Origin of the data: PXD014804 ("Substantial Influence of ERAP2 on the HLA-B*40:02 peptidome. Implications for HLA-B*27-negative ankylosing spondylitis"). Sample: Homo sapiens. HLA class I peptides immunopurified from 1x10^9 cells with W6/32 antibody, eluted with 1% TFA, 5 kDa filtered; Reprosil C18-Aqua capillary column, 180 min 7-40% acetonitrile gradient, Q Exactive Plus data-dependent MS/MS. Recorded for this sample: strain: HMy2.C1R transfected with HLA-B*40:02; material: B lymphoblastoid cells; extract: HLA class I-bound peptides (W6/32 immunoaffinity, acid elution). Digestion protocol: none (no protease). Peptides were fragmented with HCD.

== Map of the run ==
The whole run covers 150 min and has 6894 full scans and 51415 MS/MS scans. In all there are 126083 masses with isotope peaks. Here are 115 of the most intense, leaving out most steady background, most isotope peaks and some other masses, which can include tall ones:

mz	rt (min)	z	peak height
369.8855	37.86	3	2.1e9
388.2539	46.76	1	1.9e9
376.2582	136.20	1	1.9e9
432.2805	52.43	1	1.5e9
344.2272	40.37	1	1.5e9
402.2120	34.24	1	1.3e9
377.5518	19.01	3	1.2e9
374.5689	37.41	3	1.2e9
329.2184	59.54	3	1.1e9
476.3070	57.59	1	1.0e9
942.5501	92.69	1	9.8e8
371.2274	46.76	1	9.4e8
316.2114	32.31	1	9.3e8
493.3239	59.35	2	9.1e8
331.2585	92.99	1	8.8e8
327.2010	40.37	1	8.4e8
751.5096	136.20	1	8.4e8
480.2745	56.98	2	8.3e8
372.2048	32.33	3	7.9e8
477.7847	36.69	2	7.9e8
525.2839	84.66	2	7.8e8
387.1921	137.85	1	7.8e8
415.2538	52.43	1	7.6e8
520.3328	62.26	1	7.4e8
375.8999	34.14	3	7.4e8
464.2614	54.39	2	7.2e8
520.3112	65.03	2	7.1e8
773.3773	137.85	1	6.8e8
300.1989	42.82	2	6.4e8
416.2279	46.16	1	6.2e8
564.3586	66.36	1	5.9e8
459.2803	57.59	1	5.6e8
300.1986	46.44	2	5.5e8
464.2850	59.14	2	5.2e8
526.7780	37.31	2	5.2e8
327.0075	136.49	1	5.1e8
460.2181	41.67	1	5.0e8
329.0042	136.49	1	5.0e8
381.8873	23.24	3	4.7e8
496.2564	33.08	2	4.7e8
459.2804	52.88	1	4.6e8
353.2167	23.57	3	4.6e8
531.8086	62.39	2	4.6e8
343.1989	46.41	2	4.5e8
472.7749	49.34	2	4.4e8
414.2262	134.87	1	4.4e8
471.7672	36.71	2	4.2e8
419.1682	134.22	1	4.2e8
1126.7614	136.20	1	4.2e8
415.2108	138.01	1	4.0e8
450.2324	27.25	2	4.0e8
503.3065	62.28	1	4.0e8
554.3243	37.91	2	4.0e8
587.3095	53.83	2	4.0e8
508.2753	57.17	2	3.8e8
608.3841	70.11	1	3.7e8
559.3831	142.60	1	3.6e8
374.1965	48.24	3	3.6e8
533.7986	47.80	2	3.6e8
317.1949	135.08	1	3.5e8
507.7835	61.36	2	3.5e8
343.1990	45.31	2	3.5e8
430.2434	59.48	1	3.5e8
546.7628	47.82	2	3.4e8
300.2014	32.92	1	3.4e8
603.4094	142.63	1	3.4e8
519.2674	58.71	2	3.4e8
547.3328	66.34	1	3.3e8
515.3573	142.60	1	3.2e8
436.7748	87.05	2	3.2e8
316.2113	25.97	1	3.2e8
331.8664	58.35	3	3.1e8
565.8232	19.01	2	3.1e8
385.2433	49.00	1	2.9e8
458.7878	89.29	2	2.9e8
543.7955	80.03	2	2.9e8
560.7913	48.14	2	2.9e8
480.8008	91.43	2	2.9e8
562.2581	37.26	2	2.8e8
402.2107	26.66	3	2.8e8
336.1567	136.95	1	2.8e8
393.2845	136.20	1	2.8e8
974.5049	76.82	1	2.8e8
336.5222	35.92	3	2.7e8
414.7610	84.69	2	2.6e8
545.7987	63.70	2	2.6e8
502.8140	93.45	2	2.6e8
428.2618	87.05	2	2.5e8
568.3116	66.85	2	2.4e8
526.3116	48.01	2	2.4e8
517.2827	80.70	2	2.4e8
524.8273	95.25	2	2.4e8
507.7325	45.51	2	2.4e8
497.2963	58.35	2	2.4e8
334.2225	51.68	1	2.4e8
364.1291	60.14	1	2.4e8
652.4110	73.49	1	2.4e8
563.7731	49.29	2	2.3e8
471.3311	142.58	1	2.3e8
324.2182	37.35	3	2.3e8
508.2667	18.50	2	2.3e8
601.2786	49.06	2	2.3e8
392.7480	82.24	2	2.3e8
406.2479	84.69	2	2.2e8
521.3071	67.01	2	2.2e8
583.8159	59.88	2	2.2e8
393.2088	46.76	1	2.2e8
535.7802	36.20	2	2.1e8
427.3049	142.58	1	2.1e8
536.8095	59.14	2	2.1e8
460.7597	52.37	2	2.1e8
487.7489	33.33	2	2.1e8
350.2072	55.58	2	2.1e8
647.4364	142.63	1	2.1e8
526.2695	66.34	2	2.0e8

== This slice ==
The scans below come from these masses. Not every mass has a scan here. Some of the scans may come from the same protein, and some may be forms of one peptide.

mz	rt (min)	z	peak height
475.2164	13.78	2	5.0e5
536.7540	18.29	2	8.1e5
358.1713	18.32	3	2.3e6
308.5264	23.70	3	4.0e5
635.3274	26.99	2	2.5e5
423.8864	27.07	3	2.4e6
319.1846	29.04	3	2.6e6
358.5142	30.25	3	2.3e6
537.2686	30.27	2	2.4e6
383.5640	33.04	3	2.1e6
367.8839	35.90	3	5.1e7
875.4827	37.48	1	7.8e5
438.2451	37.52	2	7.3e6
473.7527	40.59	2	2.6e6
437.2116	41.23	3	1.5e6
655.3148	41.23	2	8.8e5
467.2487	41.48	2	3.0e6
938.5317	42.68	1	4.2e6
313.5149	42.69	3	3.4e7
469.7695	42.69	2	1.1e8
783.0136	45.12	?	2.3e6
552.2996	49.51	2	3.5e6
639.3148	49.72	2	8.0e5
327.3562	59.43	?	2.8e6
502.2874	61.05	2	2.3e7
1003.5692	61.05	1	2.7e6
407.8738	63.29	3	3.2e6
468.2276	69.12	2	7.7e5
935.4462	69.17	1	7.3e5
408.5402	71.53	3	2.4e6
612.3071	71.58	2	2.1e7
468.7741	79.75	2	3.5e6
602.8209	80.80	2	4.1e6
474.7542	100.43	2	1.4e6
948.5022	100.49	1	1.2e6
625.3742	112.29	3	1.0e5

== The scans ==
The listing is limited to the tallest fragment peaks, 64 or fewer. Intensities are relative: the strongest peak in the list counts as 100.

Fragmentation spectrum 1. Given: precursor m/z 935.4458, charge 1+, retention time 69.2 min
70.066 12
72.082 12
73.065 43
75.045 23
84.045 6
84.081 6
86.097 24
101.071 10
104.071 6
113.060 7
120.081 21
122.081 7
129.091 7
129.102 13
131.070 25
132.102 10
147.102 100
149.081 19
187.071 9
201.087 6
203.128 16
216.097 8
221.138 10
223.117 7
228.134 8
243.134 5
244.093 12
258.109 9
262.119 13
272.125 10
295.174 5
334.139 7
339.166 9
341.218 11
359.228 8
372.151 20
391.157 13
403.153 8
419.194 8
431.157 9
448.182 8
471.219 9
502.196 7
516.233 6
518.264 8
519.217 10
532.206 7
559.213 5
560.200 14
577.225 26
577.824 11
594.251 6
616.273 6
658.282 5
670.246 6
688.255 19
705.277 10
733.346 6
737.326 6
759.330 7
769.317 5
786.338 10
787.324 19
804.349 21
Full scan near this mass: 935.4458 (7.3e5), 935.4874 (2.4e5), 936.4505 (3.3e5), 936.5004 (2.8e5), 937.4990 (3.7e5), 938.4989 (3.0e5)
Interpreted peaks: 132.10 is y1, 359.23 is y3, 187.07 is b2, 334.14 is b3, 448.18 is b4, 577.23 is b5, 705.28 is b6, 804.35 is b7, 341.22 is y3-H2O, 431.16 is b4-NH3, 559.21 is b5-H2O, 560.20 is b5-NH3, 688.26 is b6-NH3, 786.34 is b7-H2O, 787.32 is b7-NH3, 372.15 is int NEQ, 471.22 is int NEQV, 519.22 is int FNEQ, 72.08 is Imm-V, 84.05 is Imm-E-H2O, 86.10 is Imm-L/I, 101.07 is Imm-Q, 120.08 is Imm-F
Sequences that fit:
  GEFNEQVL	very strong, 99%
Source protein: Serine/threonine-protein kinase SIK2 (SIK2, Q9H0K1)

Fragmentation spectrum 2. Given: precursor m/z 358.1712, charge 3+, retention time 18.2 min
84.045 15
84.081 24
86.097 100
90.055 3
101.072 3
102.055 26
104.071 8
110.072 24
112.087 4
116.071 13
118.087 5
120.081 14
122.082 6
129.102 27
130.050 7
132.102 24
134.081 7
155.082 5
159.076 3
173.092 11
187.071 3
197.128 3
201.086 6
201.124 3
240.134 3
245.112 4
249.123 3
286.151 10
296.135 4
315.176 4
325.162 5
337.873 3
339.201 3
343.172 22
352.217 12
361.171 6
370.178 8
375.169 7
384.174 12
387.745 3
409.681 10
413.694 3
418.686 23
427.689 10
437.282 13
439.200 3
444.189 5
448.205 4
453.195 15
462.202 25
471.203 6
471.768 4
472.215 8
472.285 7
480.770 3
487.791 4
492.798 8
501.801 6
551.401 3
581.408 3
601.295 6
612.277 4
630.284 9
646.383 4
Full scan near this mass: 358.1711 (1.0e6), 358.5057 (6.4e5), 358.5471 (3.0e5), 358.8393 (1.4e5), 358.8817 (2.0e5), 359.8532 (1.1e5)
Interpreted peaks: 132.10 is y1, 601.30 is y6, 286.15 is b2, 343.17 is b3, 472.22 is b4, 630.28 is b6, 384.17 is b7++, 427.69 is b8++, 471.20 is b9++, 201.12 is y2-H2O, 325.16 is b3-H2O, 612.28 is b6-H2O, 375.17 is b7-H2O++, 418.69 is b8-H2O++, 462.20 is b9-H2O++, 315.18 is a3, 159.08 is int GT, 187.07 is int EG, 296.14 is int GTH, 84.05 is Imm-E-H2O, 86.10 is Imm-L/I, 102.06 is Imm-E, 110.07 is Imm-H, 112.09 is Imm-R-NH3
Sequences that fit:
  REGEGTHSSL	very strong, 99%
Source protein: Break repair meiotic recombinase recruitment factor 1 (BRME1, Q0VDD7)

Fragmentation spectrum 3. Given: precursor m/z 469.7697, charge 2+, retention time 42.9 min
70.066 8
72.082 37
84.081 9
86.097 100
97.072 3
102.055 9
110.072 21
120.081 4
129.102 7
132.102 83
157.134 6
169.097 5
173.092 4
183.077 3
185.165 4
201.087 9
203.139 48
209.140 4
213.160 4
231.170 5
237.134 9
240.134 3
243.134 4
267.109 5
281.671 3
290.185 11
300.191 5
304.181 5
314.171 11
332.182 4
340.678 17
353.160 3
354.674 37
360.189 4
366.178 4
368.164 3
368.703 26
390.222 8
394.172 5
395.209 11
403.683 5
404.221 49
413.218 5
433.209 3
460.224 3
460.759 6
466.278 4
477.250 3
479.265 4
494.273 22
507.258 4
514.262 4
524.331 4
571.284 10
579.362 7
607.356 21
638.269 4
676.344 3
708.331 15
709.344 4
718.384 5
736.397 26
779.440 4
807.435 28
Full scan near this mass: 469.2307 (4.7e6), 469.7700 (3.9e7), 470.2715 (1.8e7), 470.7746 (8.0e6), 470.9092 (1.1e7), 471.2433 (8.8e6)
Interpreted peaks: 132.10 is y1, 203.14 is y2, 332.18 is y3, 494.27 is b4, 607.36 is b5, 304.18 is b5++, 736.40 is b6, 368.70 is b6++, 807.44 is b7, 404.22 is b7++, 314.17 is y3-H2O, 240.13 is b2-H2O, 477.25 is b4-NH3, 718.38 is b6-H2O, 360.19 is b6-NH3++, 466.28 is a4, 579.36 is a5, 779.44 is a7, 460.76 is p-H2O++, 173.09 is int EA-CO, 183.08 is int EA-H2O, 185.17 is int VI-CO, 201.09 is int EA, 209.14 is int HV-CO, 213.16 is int VI, 237.13 is int HV, 243.13 is int IE, 267.11 is int EH, 366.18 is int EHV, 479.27 is int EHVI, 72.08 is Imm-V, 84.08 is Imm-K-NH3, 86.10 is Imm-L/I, 102.06 is Imm-E, 110.07 is Imm-H
Sequences that fit:
  KEHVIEAL	very strong, 99%
Source protein: Large ribosomal subunit protein uL16 (RPL10, P27635)

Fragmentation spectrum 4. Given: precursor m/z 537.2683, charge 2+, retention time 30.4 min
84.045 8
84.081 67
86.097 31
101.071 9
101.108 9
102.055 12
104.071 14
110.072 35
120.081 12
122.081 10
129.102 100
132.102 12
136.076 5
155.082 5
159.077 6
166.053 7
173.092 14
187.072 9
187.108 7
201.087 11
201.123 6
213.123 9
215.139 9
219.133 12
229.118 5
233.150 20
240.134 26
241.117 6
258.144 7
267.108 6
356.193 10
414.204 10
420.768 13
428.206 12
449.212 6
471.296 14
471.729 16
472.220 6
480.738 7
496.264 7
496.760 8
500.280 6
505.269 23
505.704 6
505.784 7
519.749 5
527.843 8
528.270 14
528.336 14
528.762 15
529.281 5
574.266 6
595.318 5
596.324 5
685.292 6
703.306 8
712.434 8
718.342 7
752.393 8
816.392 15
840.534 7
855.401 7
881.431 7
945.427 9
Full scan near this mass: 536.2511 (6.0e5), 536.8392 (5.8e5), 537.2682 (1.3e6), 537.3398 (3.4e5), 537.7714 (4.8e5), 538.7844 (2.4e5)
Interpreted peaks: 132.10 is y1, 219.13 is y2, 356.19 is y3, 574.27 is y5, 703.31 is y6, 816.39 is y7, 945.43 is y8, 258.14 is b2, 718.34 is b6, 855.40 is b7, 428.21 is b7++, 471.73 is b8++, 201.12 is y2-H2O, 685.29 is y6-H2O, 752.39 is y7-CH4SO, 881.43 is y8-CH4SO, 240.13 is b2-H2O, 241.12 is b2-NH3, 101.11 is a1, 505.27 is p-CH4SO++, 528.27 is p-H2O++, 528.76 is p-NH3++, 84.05 is Imm-E-H2O, 84.08 is Imm-K-NH3, 86.10 is Imm-L/I, 102.06 is Imm-E, 110.07 is Imm-H
Sequences that fit:
  KEIEAM(+15.99)HSL	very strong, 99%
Source protein: Lysine-specific demethylase 5A (KDM5A, P29375)

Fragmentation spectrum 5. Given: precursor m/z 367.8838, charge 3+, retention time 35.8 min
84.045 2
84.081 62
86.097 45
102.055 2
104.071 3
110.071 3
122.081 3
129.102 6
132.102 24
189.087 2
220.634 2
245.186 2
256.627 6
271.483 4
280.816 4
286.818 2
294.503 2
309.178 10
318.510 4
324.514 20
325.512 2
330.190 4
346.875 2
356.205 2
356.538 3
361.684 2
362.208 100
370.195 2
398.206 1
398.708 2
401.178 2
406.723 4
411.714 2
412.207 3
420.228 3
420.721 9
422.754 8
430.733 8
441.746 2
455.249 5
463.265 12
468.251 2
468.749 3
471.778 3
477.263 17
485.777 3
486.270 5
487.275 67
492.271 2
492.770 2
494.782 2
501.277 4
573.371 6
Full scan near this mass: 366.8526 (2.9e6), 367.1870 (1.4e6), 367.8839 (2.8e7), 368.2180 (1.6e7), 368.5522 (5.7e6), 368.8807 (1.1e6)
Interpreted peaks: 132.10 is y1, 245.19 is y2, 573.37 is y5, 422.75 is y7++, 487.28 is y8++, 485.78 is b8++, 256.63 is b4-NH3++, 370.20 is b6-NH3++, 420.23 is b7-H2O++, 420.72 is b7-NH3++, 477.26 is b8-NH3++, 362.21 is p-NH3+++, 401.18 is int ERD, 84.05 is Imm-E-H2O, 84.08 is Imm-K-NH3, 86.10 is Imm-L/I, 102.06 is Imm-E
Sequences that fit:
  KERDARTLL	very strong, 99%
Source protein: Nucleolin (NCL, P19338)

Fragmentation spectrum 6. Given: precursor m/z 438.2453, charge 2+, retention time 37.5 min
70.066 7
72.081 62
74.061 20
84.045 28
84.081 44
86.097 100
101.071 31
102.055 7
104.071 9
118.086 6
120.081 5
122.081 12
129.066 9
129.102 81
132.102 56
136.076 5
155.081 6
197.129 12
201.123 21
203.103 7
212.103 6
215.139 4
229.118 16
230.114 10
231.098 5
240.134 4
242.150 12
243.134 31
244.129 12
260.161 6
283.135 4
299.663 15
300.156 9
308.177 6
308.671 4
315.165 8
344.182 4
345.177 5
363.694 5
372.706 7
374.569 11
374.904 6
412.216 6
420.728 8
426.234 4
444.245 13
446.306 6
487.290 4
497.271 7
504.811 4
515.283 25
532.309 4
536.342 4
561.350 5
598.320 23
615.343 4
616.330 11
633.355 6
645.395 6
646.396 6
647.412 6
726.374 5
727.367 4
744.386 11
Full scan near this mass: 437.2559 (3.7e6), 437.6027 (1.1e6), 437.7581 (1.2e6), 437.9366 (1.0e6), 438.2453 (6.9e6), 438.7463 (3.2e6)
Interpreted peaks: 132.10 is y1, 260.16 is y2, 244.13 is b2, 345.18 is b3, 444.25 is b4, 515.28 is b5, 616.33 is b6, 308.67 is b6++, 744.39 is b7, 242.15 is y2-H2O, 243.13 is y2-NH3, 344.18 is y3-NH3, 426.23 is b4-H2O, 497.27 is b5-H2O, 598.32 is b6-H2O, 299.66 is b6-H2O++, 300.16 is b6-NH3++, 726.37 is b7-H2O, 727.37 is b7-NH3, 363.69 is b7-H2O++, 487.29 is a5, 201.12 is int TV, 212.10 is int TQ-H2O, 230.11 is int TQ, 72.08 is Imm-V, 74.06 is Imm-T, 84.05 is Imm-Q-NH3, 84.08 is Imm-K-NH3, 86.10 is Imm-L/I, 101.07 is Imm-Q
Sequences that fit:
  KDTVATQL	very strong, 99%
Source protein: Perilipin-3 (PLIN3, O60664)

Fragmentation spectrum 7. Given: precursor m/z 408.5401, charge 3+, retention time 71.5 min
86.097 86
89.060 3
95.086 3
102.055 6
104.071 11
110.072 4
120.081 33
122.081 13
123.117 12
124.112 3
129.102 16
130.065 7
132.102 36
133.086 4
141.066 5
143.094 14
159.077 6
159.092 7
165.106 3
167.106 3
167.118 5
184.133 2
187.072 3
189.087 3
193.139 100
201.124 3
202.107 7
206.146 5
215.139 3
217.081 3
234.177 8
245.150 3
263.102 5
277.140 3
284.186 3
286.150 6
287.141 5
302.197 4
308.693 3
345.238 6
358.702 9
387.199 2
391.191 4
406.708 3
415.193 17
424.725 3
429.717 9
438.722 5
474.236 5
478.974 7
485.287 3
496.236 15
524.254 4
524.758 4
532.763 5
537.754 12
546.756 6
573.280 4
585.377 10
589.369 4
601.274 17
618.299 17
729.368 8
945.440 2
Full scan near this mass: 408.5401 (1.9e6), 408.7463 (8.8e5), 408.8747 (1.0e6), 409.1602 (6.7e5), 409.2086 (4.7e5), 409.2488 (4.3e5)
Interpreted peaks: 132.10 is y1, 286.15 is b2, 415.19 is b3, 601.27 is b4, 729.37 is b5, 438.72 is b6++, 496.24 is b7++, 546.76 is b8++, 215.14 is y2-H2O, 429.72 is b6-H2O++, 537.75 is b8-H2O++, 387.20 is a3, 573.28 is a4, 189.09 is int DT-CO, 217.08 is int DT, 263.10 is int FD, 86.10 is Imm-L/I, 102.06 is Imm-E, 120.08 is Imm-F, 159.09 is Imm-W
Sequences that fit:
  REEWKFDTL	very strong, 99%
Source protein: Eukaryotic initiation factor 4A-III (EIF4A3, P38919)

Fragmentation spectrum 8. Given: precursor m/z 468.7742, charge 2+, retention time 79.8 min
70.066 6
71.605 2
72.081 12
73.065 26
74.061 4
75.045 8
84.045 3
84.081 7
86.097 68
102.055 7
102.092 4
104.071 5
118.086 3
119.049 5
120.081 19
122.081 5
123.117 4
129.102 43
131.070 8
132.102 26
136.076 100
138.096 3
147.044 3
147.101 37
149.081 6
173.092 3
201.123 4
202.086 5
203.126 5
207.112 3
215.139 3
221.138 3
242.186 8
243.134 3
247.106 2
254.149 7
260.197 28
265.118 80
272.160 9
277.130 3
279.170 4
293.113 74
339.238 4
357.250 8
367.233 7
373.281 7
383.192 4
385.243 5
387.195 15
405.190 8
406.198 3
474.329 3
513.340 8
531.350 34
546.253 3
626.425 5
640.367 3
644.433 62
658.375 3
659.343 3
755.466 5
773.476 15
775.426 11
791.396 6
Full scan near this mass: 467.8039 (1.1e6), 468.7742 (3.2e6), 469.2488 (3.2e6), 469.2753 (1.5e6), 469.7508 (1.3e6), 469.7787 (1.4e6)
Interpreted peaks: 132.10 is y1, 260.20 is y2, 373.28 is y3, 474.33 is y4, 531.35 is y5, 644.43 is y6, 773.48 is y7, 293.11 is b2, 406.20 is b3, 242.19 is y2-H2O, 513.34 is y5-H2O, 626.43 is y6-H2O, 755.47 is y7-H2O, 546.25 is b5-H2O, 659.34 is b6-H2O, 265.12 is a2, 215.14 is int TI, 243.13 is int EI, 254.15 is int IGT-H2O, 272.16 is int IGT, 385.24 is int IGTI, 74.06 is Imm-T, 84.05 is Imm-E-H2O, 84.08 is Imm-K-NH3, 86.10 is Imm-L/I, 102.06 is Imm-E, 136.08 is Imm-Y
Sequences that fit:
  YEIGTIKL	very strong, 99%
Source protein: Oxidoreductase NAD-binding domain-containing protein 1 (OXNAD1, Q96HP4)

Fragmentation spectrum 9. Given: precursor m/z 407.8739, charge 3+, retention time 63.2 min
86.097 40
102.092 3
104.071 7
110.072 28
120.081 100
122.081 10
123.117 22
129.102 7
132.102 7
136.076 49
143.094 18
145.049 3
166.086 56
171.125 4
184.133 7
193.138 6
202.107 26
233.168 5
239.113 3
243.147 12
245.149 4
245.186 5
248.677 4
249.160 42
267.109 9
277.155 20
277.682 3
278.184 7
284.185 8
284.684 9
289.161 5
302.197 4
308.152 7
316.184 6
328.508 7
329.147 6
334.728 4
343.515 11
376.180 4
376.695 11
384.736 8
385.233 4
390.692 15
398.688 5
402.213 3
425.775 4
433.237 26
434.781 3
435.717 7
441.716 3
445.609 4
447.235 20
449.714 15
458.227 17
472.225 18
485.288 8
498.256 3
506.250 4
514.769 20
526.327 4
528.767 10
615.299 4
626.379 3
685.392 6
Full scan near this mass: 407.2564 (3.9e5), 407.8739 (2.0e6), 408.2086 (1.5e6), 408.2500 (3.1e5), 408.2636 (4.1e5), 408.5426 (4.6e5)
Interpreted peaks: 166.09 is y1, 329.15 is y2, 267.11 is b2, 390.69 is b6++, 447.24 is b7++, 528.77 is b8++, 615.30 is b5-H2O, 308.15 is b5-H2O++, 239.11 is a2, 249.16 is int IY-CO, 277.16 is int IY, 86.10 is Imm-L/I, 110.07 is Imm-H, 120.08 is Imm-F, 136.08 is Imm-Y
Sequences that fit:
  HETKHFIYF	very strong, 98%
Source protein: Dynein light chain 1, cytoplasmic (DYNLL1, P63167) (or a close relative)

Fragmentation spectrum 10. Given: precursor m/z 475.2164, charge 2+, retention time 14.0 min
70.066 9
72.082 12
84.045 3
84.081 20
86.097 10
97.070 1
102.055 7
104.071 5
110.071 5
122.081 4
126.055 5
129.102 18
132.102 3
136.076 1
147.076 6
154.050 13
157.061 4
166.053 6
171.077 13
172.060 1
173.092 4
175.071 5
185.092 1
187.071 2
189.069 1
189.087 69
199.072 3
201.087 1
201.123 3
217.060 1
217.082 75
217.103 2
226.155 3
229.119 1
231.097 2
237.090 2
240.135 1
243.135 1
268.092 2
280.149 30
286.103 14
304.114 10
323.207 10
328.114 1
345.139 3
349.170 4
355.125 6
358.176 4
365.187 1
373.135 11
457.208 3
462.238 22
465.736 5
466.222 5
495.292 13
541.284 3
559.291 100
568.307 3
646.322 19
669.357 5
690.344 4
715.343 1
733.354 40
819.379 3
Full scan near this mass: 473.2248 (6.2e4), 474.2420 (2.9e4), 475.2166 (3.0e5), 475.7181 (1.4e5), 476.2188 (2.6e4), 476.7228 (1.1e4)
Interpreted peaks: 166.05 is y1, 237.09 is y2, 365.19 is y3, 462.24 is y4, 559.29 is y5, 280.15 is y5++, 646.32 is y6, 733.35 is y7, 217.08 is b2, 304.11 is b3, 173.09 is y2-CH4SO, 495.29 is y5-CH4SO, 669.36 is y7-CH4SO, 715.34 is y7-H2O, 358.18 is y7-H2O++, 199.07 is b2-H2O, 286.10 is b3-H2O, 373.14 is b4-H2O, 189.09 is a2, 147.08 is int SS-CO, 157.06 is int SS-H2O, 175.07 is int SS, 185.09 is int SP, 226.16 is int PK, 323.21 is int PPK, 70.07 is Imm-P, 84.05 is Imm-E-H2O, 84.08 is Imm-K-NH3, 102.06 is Imm-E
Sequences that fit:
  SESSPPKAM(+15.99)	very strong, 99%
Source protein: LIM domain and actin-binding protein 1 (LIMA1, Q9UHB6)

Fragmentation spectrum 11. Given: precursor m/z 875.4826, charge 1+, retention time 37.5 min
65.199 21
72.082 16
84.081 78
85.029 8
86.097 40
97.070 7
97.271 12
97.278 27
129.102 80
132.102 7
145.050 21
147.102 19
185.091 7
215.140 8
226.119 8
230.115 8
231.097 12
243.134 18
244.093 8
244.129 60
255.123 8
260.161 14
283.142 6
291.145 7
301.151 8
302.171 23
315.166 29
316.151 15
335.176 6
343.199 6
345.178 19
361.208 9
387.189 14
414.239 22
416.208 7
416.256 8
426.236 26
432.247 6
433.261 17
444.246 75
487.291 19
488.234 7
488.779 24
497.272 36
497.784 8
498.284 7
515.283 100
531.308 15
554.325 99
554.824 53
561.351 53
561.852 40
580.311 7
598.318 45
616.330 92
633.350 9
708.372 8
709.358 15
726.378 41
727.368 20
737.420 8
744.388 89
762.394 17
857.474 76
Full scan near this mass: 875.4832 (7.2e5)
The same neutral mass as scan 6, at another charge and at about the same time. The peaks in common include that scan's b2, b3, b4, b5, b6, b7, y1 and y2.
Interpreted peaks: 132.10 is y1, 260.16 is y2, 361.21 is y3, 432.25 is y4, 244.13 is b2, 345.18 is b3, 444.25 is b4, 515.28 is b5, 616.33 is b6, 744.39 is b7, 343.20 is y3-H2O, 414.24 is y4-H2O, 426.24 is b4-H2O, 497.27 is b5-H2O, 598.32 is b6-H2O, 726.38 is b7-H2O, 727.37 is b7-NH3, 487.29 is a5, 857.47 is p-H2O, 230.12 is int TQ, 283.14 is int ATQ-H2O, 301.15 is int ATQ, 316.15 is int DTV, 387.19 is int DTVA, 72.08 is Imm-V, 84.08 is Imm-K-NH3, 86.10 is Imm-L/I
Sequences that fit:
  KDTVATQL	very strong, 99%
Source protein: Perilipin-3 (PLIN3, O60664)

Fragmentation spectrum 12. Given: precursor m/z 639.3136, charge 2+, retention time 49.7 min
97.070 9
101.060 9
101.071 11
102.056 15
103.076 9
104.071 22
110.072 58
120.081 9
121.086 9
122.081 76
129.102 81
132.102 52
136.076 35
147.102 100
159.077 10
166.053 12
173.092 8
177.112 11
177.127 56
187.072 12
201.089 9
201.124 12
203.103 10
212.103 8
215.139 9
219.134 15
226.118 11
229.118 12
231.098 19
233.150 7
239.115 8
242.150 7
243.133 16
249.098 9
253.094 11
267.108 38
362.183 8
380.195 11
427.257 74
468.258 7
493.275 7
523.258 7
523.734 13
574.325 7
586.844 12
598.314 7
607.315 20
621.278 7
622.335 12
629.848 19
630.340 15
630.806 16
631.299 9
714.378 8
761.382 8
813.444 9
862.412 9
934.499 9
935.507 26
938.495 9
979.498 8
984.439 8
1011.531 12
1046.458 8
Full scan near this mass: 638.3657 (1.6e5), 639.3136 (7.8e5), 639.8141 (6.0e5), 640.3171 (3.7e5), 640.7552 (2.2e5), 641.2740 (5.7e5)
Interpreted peaks: 1011.53 is y8, 267.11 is b2, 380.20 is b3, 493.28 is b4, 984.44 is b8, 249.10 is b2-H2O, 362.18 is b3-H2O, 239.12 is a2, 607.32 is p-CH4SO++, 630.81 is p-NH3++, 102.06 is Imm-E, 110.07 is Imm-H, 120.08 is Imm-F
Sequences that fit:
  HEILEM(+15.99)TNKF	strong, 90%
Source protein: Eukaryotic initiation factor 4A-III (EIF4A3, P38919)

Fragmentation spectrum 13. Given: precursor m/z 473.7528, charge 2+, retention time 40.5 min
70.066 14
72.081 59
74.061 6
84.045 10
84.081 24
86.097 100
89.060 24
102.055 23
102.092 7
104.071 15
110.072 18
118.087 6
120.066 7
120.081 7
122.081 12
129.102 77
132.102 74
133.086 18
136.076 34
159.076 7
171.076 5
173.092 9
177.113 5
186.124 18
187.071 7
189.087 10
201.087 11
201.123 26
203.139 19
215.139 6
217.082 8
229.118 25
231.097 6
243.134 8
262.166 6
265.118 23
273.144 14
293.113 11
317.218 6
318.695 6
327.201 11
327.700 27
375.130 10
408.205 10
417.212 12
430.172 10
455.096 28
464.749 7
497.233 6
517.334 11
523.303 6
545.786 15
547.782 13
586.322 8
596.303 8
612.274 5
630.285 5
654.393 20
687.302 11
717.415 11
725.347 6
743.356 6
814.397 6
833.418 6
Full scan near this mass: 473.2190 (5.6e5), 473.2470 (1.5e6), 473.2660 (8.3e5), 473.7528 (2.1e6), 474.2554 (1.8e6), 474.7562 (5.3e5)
Interpreted peaks: 132.10 is y1, 317.22 is y3, 517.33 is y5, 654.39 is y6, 327.70 is y6++, 293.11 is b2, 430.17 is b3, 630.29 is b5, 408.21 is b7++, 318.70 is y6-H2O++, 612.27 is b5-H2O, 265.12 is a2, 464.75 is p-H2O++, 84.05 is Imm-E-H2O, 84.08 is Imm-K-NH3, 86.10 is Imm-L/I, 102.06 is Imm-E, 110.07 is Imm-H, 136.08 is Imm-Y
Sequences that fit:
  YEHSLGKL	very strong, 99%
Source protein: Perilipin-3 (PLIN3, O60664)

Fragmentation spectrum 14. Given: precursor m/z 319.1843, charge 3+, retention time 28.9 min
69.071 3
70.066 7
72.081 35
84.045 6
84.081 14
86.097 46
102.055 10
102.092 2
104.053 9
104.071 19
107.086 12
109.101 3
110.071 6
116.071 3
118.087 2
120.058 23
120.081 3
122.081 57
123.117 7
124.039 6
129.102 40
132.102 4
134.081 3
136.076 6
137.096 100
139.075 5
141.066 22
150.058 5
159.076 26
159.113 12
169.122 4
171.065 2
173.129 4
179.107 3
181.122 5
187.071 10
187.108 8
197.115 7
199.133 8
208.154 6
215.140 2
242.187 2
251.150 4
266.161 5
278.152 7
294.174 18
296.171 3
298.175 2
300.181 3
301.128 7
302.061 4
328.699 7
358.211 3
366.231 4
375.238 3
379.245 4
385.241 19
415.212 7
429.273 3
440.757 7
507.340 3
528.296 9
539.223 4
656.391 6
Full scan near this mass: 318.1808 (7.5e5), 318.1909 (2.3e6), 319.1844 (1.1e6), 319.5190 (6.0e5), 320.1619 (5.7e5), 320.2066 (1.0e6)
Interpreted peaks: 150.06 is y1, 278.15 is y2, 415.21 is y3, 528.30 is y4, 656.39 is y5, 328.70 is y5++, 385.24 is y6++, 187.07 is b2, 440.76 is y7-H2O++, 159.08 is a2, 379.25 is int KIH, 507.34 is int KIHK, 84.05 is Imm-E-H2O, 84.08 is Imm-K-NH3, 86.10 is Imm-L/I, 102.06 is Imm-E, 104.05 is Imm-M, 110.07 is Imm-H
Sequences that fit:
  GEIKIHKM	very strong, 99%
Source protein: LIM domain and actin-binding protein 1 (LIMA1, Q9UHB6)

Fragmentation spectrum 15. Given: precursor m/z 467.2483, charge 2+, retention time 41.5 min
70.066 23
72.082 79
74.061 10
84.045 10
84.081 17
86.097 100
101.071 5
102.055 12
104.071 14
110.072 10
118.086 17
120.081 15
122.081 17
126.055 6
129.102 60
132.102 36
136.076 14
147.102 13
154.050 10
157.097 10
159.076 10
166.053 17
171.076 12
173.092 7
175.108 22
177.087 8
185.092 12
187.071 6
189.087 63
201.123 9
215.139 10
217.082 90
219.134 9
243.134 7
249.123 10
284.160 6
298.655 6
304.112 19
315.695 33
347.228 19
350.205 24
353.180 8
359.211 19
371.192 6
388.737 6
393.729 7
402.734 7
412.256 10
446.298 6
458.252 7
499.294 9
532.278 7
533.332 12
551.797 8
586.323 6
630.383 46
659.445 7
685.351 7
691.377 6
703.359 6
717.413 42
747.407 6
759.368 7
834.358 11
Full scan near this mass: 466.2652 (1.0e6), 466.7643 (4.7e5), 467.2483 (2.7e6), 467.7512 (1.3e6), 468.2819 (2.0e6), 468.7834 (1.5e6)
Interpreted peaks: 132.10 is y1, 219.13 is y2, 347.23 is y3, 446.30 is y4, 533.33 is y5, 630.38 is y6, 315.70 is y6++, 717.41 is y7, 359.21 is y7++, 217.08 is b2, 304.11 is b3, 201.12 is y2-H2O, 215.14 is y4-NH3++, 350.21 is y7-H2O++, 189.09 is a2, 157.10 is int SP-CO, 185.09 is int SP, 284.16 is int PSV, 371.19 is int SPSV, 412.26 is int PSVK, 70.07 is Imm-P, 72.08 is Imm-V, 84.05 is Imm-E-H2O, 84.08 is Imm-K-NH3, 86.10 is Imm-L/I, 102.06 is Imm-E
Sequences that fit:
  SESPSVKSL	very strong, 99%
Source protein: Oxidoreductase NAD-binding domain-containing protein 1 (OXNAD1, Q96HP4)

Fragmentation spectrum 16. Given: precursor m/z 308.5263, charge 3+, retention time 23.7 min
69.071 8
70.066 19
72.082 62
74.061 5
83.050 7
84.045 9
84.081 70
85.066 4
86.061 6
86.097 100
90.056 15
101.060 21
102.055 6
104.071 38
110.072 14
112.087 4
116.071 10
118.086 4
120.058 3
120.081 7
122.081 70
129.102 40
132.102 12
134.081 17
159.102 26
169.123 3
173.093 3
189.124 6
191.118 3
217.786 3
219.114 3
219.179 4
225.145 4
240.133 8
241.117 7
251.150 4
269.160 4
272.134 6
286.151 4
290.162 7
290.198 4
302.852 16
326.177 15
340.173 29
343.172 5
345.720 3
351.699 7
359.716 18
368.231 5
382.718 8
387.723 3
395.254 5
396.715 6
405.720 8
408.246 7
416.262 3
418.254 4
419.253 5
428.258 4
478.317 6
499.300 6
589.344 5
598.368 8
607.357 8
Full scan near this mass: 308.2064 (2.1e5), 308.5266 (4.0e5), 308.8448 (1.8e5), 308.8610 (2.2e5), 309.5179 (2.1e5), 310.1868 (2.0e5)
Interpreted peaks: 90.06 is y1, 189.12 is y2, 326.18 is y3, 368.23 is b6++, 240.13 is b2-H2O, 241.12 is b2-NH3, 359.72 is b6-NH3++, 302.85 is p-NH3+++, 478.32 is int VKIH, 72.08 is Imm-V, 84.05 is Imm-E-H2O, 84.08 is Imm-K-NH3, 86.10 is Imm-L/I, 102.06 is Imm-E, 110.07 is Imm-H
Sequences that fit:
  KEVKIHVA	moderate, 80%
Source protein: tRNA wybutosine-synthesizing protein 5 (TYW5, A2RUC4), if the peptide is right

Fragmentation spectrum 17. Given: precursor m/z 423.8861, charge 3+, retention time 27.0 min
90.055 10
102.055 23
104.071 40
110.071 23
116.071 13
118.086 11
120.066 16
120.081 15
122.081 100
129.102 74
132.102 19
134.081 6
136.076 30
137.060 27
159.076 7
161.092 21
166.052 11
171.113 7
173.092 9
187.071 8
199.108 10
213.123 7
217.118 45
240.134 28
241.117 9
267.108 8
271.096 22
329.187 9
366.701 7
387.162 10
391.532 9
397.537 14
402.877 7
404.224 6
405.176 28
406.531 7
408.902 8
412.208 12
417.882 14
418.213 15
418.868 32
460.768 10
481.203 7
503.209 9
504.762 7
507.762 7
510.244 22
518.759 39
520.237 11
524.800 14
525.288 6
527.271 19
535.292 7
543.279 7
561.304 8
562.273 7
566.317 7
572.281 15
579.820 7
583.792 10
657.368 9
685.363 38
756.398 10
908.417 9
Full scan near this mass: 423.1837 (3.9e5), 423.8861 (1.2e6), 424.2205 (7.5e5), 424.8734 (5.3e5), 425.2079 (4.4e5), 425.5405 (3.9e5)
Interpreted peaks: 120.07 is y1, 217.12 is y2, 520.24 is b4, 527.27 is b8++, 102.06 is y1-H2O, 199.11 is y2-H2O, 366.70 is y6-H2O++, 562.27 is y9-H2O++, 240.13 is b2-H2O, 241.12 is b2-NH3, 503.21 is b4-NH3, 518.76 is b8-NH3++, 417.88 is p-H2O+++, 418.21 is p-NH3+++, 120.08 is Imm-F, 136.08 is Imm-Y
Sequences that fit:
  KEFDKKYNPT	strong, 90%
Source protein: Dynein light chain 1, cytoplasmic (DYNLL1, P63167) (or a close relative)

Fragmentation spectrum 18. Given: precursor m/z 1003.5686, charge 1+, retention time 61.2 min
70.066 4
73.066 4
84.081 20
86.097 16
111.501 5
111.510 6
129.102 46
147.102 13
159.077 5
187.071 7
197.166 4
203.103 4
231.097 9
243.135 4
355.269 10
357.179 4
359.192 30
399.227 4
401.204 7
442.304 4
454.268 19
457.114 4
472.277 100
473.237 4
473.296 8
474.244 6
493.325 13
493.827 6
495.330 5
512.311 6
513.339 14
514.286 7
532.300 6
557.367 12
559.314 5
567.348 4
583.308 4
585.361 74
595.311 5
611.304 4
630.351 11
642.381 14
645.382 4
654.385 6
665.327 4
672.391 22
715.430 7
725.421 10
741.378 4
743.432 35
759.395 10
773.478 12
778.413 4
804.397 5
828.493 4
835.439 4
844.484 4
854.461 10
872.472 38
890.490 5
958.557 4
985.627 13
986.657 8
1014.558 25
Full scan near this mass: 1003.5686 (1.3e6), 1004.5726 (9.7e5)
Interpreted peaks: 532.30 is y5, 645.38 is y6, 773.48 is y7, 231.10 is b2, 359.19 is b3, 472.28 is b4, 585.36 is b5, 672.39 is b6, 743.43 is b7, 872.47 is b8, 243.14 is y2-H2O, 401.20 is y4-H2O, 514.29 is y5-H2O, 454.27 is b4-H2O, 567.35 is b5-H2O, 654.39 is b6-H2O, 725.42 is b7-H2O, 854.46 is b8-H2O, 203.10 is a2, 557.37 is a5, 844.48 is a8, 159.08 is int SA, 355.27 is int KII, 442.30 is int KIIS, 84.08 is Imm-K-NH3, 86.10 is Imm-L/I
Sequences that fit:
  TEKIISAEL	very strong, 99%
Source protein: Lysine-specific demethylase 5A (KDM5A, P29375)

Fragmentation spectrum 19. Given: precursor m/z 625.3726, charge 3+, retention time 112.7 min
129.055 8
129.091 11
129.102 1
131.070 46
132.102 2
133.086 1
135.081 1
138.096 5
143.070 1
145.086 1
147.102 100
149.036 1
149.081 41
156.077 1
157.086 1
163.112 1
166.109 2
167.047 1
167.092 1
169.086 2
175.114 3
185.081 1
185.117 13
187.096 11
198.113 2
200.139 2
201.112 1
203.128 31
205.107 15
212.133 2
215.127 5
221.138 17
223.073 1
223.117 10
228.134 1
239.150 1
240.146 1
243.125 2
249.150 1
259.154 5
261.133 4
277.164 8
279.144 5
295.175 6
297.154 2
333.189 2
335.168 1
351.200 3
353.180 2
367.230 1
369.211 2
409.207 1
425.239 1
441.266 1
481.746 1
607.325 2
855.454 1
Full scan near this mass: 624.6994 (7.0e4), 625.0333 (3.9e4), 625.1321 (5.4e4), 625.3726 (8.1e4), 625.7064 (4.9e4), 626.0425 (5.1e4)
Interpreted peaks: none made
Sequences that fit: no confident match

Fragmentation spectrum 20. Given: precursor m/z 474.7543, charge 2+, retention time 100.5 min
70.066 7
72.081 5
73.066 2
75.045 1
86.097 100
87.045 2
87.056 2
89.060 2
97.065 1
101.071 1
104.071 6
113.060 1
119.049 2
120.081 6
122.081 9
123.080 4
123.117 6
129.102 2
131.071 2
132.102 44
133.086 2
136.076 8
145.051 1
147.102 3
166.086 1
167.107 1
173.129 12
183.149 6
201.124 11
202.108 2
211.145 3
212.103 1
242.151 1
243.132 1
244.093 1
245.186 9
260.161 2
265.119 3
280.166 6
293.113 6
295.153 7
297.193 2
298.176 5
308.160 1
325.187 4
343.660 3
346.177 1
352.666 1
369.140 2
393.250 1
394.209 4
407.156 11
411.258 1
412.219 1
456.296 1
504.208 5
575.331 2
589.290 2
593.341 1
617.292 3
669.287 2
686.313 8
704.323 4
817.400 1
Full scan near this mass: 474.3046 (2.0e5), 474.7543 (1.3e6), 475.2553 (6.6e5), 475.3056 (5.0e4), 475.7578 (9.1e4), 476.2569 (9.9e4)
Interpreted peaks: 132.10 is y1, 245.19 is y2, 293.11 is b2, 407.16 is b3, 504.21 is b4, 617.29 is b5, 704.32 is b6, 817.40 is b7, 686.31 is b6-H2O, 265.12 is a2, 173.13 is int IS-CO, 183.15 is int PI-CO, 201.12 is int IS, 211.15 is int PI, 212.10 is int NP, 244.09 is int EN, 280.17 is int PIS-H2O, 298.18 is int PIS, 325.19 is int NPI, 411.26 is int PISL, 412.22 is int NPIS, 70.07 is Imm-P, 86.10 is Imm-L/I, 87.06 is Imm-N, 136.08 is Imm-Y
Sequences that fit:
  YENPISLL	very strong, 99%
Source protein: Rhomboid domain-containing protein 2 (RHBDD2, Q6NTF9)

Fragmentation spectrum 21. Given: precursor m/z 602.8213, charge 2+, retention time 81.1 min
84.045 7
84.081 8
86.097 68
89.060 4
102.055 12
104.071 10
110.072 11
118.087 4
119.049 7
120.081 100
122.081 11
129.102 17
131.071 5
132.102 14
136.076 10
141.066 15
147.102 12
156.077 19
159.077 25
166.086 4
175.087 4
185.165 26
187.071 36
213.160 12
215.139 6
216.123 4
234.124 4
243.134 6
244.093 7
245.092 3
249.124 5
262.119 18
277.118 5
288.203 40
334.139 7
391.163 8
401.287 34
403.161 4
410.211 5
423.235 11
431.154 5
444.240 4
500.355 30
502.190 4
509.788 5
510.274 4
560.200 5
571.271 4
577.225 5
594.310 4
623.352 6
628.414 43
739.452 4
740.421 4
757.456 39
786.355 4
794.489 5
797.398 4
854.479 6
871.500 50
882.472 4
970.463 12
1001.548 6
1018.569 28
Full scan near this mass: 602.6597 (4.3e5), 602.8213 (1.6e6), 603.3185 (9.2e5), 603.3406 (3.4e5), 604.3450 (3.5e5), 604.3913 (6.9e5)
Relative to scan 1, the neutral mass is about 269.19 Da heavier. Recurring here: scan 1's b2, b3, b5 and y1. Moved by the same mass: scan 1's y3 to 628.41 (y5 here).
Interpreted peaks: 132.10 is y1, 288.20 is y2, 401.29 is y3, 500.36 is y4, 628.41 is y5, 757.46 is y6, 871.50 is y7, 1018.57 is y8, 509.79 is y8++, 187.07 is b2, 334.14 is b3, 577.23 is b5, 739.45 is y6-H2O, 854.48 is y7-NH3, 1001.55 is y8-NH3, 431.15 is b4-NH3, 560.20 is b5-NH3, 159.08 is a2, 594.31 is p-NH3++, 185.17 is int VL-CO, 213.16 is int VL, 234.12 is int FN-CO, 244.09 is int NE, 249.12 is int EF-CO, 262.12 is int FN, 277.12 is int EF, 391.16 is int EFN, 84.05 is Imm-E-H2O, 86.10 is Imm-L/I, 102.06 is Imm-E, 120.08 is Imm-F
Sequences that fit:
  GEFNEQVLRL	very strong, 99%
Source protein: Serine/threonine-protein kinase SIK2 (SIK2, Q9H0K1)

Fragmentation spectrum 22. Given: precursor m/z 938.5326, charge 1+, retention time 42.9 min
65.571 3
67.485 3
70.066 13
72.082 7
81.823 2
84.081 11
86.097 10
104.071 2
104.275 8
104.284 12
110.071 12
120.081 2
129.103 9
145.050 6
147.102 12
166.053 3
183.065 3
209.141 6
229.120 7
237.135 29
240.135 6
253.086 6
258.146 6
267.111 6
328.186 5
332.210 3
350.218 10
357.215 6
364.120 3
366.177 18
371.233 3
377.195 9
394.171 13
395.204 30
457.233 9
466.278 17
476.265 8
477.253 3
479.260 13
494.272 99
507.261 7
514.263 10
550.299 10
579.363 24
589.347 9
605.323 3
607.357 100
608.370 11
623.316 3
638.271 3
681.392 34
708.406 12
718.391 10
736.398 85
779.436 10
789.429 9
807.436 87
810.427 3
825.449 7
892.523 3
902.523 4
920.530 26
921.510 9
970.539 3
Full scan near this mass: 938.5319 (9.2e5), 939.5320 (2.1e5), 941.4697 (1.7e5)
The same neutral mass as scan 3, in a different charge state and at about the same time. Recurring here: scan 3's b4, b5, b6 and b7.
Interpreted peaks: 681.39 is y6, 258.15 is b2, 395.20 is b3, 494.27 is b4, 607.36 is b5, 736.40 is b6, 807.44 is b7, 476.27 is b4-H2O, 589.35 is b5-H2O, 718.39 is b6-H2O, 789.43 is b7-H2O, 466.28 is a4, 579.36 is a5, 708.41 is a6, 779.44 is a7, 921.51 is p-NH3, 209.14 is int HV-CO, 237.14 is int HV, 350.22 is int HVI, 366.18 is int EHV, 479.26 is int EHVI, 72.08 is Imm-V, 84.08 is Imm-K-NH3, 86.10 is Imm-L/I, 110.07 is Imm-H
Sequences that fit:
  KEHVIEAL	very strong, 99%
Source protein: Large ribosomal subunit protein uL16 (RPL10, P27635)

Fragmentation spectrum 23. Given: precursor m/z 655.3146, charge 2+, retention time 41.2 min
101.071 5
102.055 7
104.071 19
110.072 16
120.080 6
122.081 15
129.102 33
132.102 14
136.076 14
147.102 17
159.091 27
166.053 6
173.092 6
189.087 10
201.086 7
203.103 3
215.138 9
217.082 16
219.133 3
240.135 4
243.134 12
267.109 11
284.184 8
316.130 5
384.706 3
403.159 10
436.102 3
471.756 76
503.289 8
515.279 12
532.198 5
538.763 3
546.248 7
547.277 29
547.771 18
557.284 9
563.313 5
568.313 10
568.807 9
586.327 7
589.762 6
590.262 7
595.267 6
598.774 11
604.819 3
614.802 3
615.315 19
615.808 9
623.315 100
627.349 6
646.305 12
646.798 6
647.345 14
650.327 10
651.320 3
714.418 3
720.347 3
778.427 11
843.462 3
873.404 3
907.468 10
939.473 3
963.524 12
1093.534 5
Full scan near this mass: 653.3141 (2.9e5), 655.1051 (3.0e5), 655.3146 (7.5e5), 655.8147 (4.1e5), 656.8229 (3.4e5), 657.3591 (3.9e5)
Interpreted peaks: 132.10 is y1, 219.13 is y2, 503.29 is y4, 650.33 is y5, 778.43 is y6, 907.47 is y7, 1093.53 is y8, 547.28 is y8++, 217.08 is b2, 403.16 is b3, 532.20 is b4, 546.25 is b8++, 589.76 is b9++, 586.33 is y5-CH4SO, 714.42 is y6-CH4SO, 843.46 is y7-CH4SO, 515.28 is y8-CH4SO++, 538.76 is y8-NH3++, 189.09 is a2, 623.32 is p-CH4SO++, 646.31 is p-H2O++, 646.80 is p-NH3++, 101.07 is Imm-Q, 102.06 is Imm-E, 159.09 is Imm-W, 590.26 is b9++ isotope
Sequences that fit:
  SEWEKM(+15.99)RQSL	very strong, 99%
Source protein: E3 ubiquitin-protein ligase listerin (LTN1, O94822)

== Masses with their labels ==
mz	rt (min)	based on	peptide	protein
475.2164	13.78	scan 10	SESSPPKAM(+15.99)	LIMA1
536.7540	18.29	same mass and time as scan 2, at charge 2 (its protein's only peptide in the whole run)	REGEGTHSSL	BRME1 (rests on one peptide)
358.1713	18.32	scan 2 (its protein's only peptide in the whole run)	REGEGTHSSL	BRME1 (rests on one peptide)
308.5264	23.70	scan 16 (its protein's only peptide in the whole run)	KEVKIHVA (uncertain)	TYW5, if the peptide is right (rests on one peptide)
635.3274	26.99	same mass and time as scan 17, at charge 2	KEFDKKYNPT	DYNLL1 (or a close relative)
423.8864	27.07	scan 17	KEFDKKYNPT	DYNLL1 (or a close relative)
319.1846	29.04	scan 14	GEIKIHKM	LIMA1
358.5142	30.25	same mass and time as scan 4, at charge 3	KEIEAM(+15.99)HSL	KDM5A
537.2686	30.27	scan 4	KEIEAM(+15.99)HSL	KDM5A
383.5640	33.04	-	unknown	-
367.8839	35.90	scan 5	KERDARTLL	NCL
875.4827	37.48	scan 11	KDTVATQL	PLIN3
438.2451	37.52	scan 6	KDTVATQL	PLIN3
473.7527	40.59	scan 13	YEHSLGKL	PLIN3
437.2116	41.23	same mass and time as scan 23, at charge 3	SEWEKM(+15.99)RQSL	LTN1
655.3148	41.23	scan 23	SEWEKM(+15.99)RQSL	LTN1
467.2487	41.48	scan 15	SESPSVKSL	OXNAD1
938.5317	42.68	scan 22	KEHVIEAL	RPL10
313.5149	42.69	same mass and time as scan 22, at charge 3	KEHVIEAL	RPL10
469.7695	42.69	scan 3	KEHVIEAL	RPL10
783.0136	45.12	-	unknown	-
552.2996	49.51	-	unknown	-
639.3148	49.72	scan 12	HEILEM(+15.99)TNKF	EIF4A3
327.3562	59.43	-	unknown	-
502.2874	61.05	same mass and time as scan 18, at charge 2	TEKIISAEL	KDM5A
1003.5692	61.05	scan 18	TEKIISAEL	KDM5A
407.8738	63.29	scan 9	HETKHFIYF	DYNLL1 (or a close relative)
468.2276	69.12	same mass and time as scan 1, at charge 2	GEFNEQVL	SIK2
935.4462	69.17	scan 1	GEFNEQVL	SIK2
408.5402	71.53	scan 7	REEWKFDTL	EIF4A3
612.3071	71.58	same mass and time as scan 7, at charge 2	REEWKFDTL	EIF4A3
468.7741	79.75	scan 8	YEIGTIKL	OXNAD1
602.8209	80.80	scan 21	GEFNEQVLRL	SIK2
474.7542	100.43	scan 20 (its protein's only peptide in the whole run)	YENPISLL	RHBDD2 (rests on one peptide)
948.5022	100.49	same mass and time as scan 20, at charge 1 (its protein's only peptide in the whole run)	YENPISLL	RHBDD2 (rests on one peptide)
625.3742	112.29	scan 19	unknown	-

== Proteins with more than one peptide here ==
- Scans 1 and 21: 2 peptides of Serine/threonine-protein kinase SIK2 (SIK2, Q9H0K1). These scans cover residues 294-303 of its 926 residues.
- Scans 4 and 18: 2 peptides of Lysine-specific demethylase 5A (KDM5A, P29375). These scans cover residues 1136-1144 and 1292-1300 of its 1690 residues.
- Scans 6, 11 and 13: 2 peptides of Perilipin-3 (PLIN3, O60664). These scans cover residues 140-147 and 251-258 of its 434 residues.
- Scans 7 and 12: 2 peptides of Eukaryotic initiation factor 4A-III (EIF4A3, P38919). These scans cover residues 223-232 and 260-268 of its 411 residues.
- Scans 8 and 15: 2 peptides of Oxidoreductase NAD-binding domain-containing protein 1 (OXNAD1, Q96HP4). These scans cover residues 73-81 and 205-212 of its 312 residues.
- Scans 9 and 17: 2 peptides of Dynein light chain 1, cytoplasmic (DYNLL1, P63167). These scans cover residues 44-53 and 68-76 of its 89 residues. Each could also come from a close relative.
- Scans 10 and 14: 2 peptides of LIM domain and actin-binding protein 1 (LIMA1, Q9UHB6). These scans cover residues 296-303 and 371-379 of its 759 residues.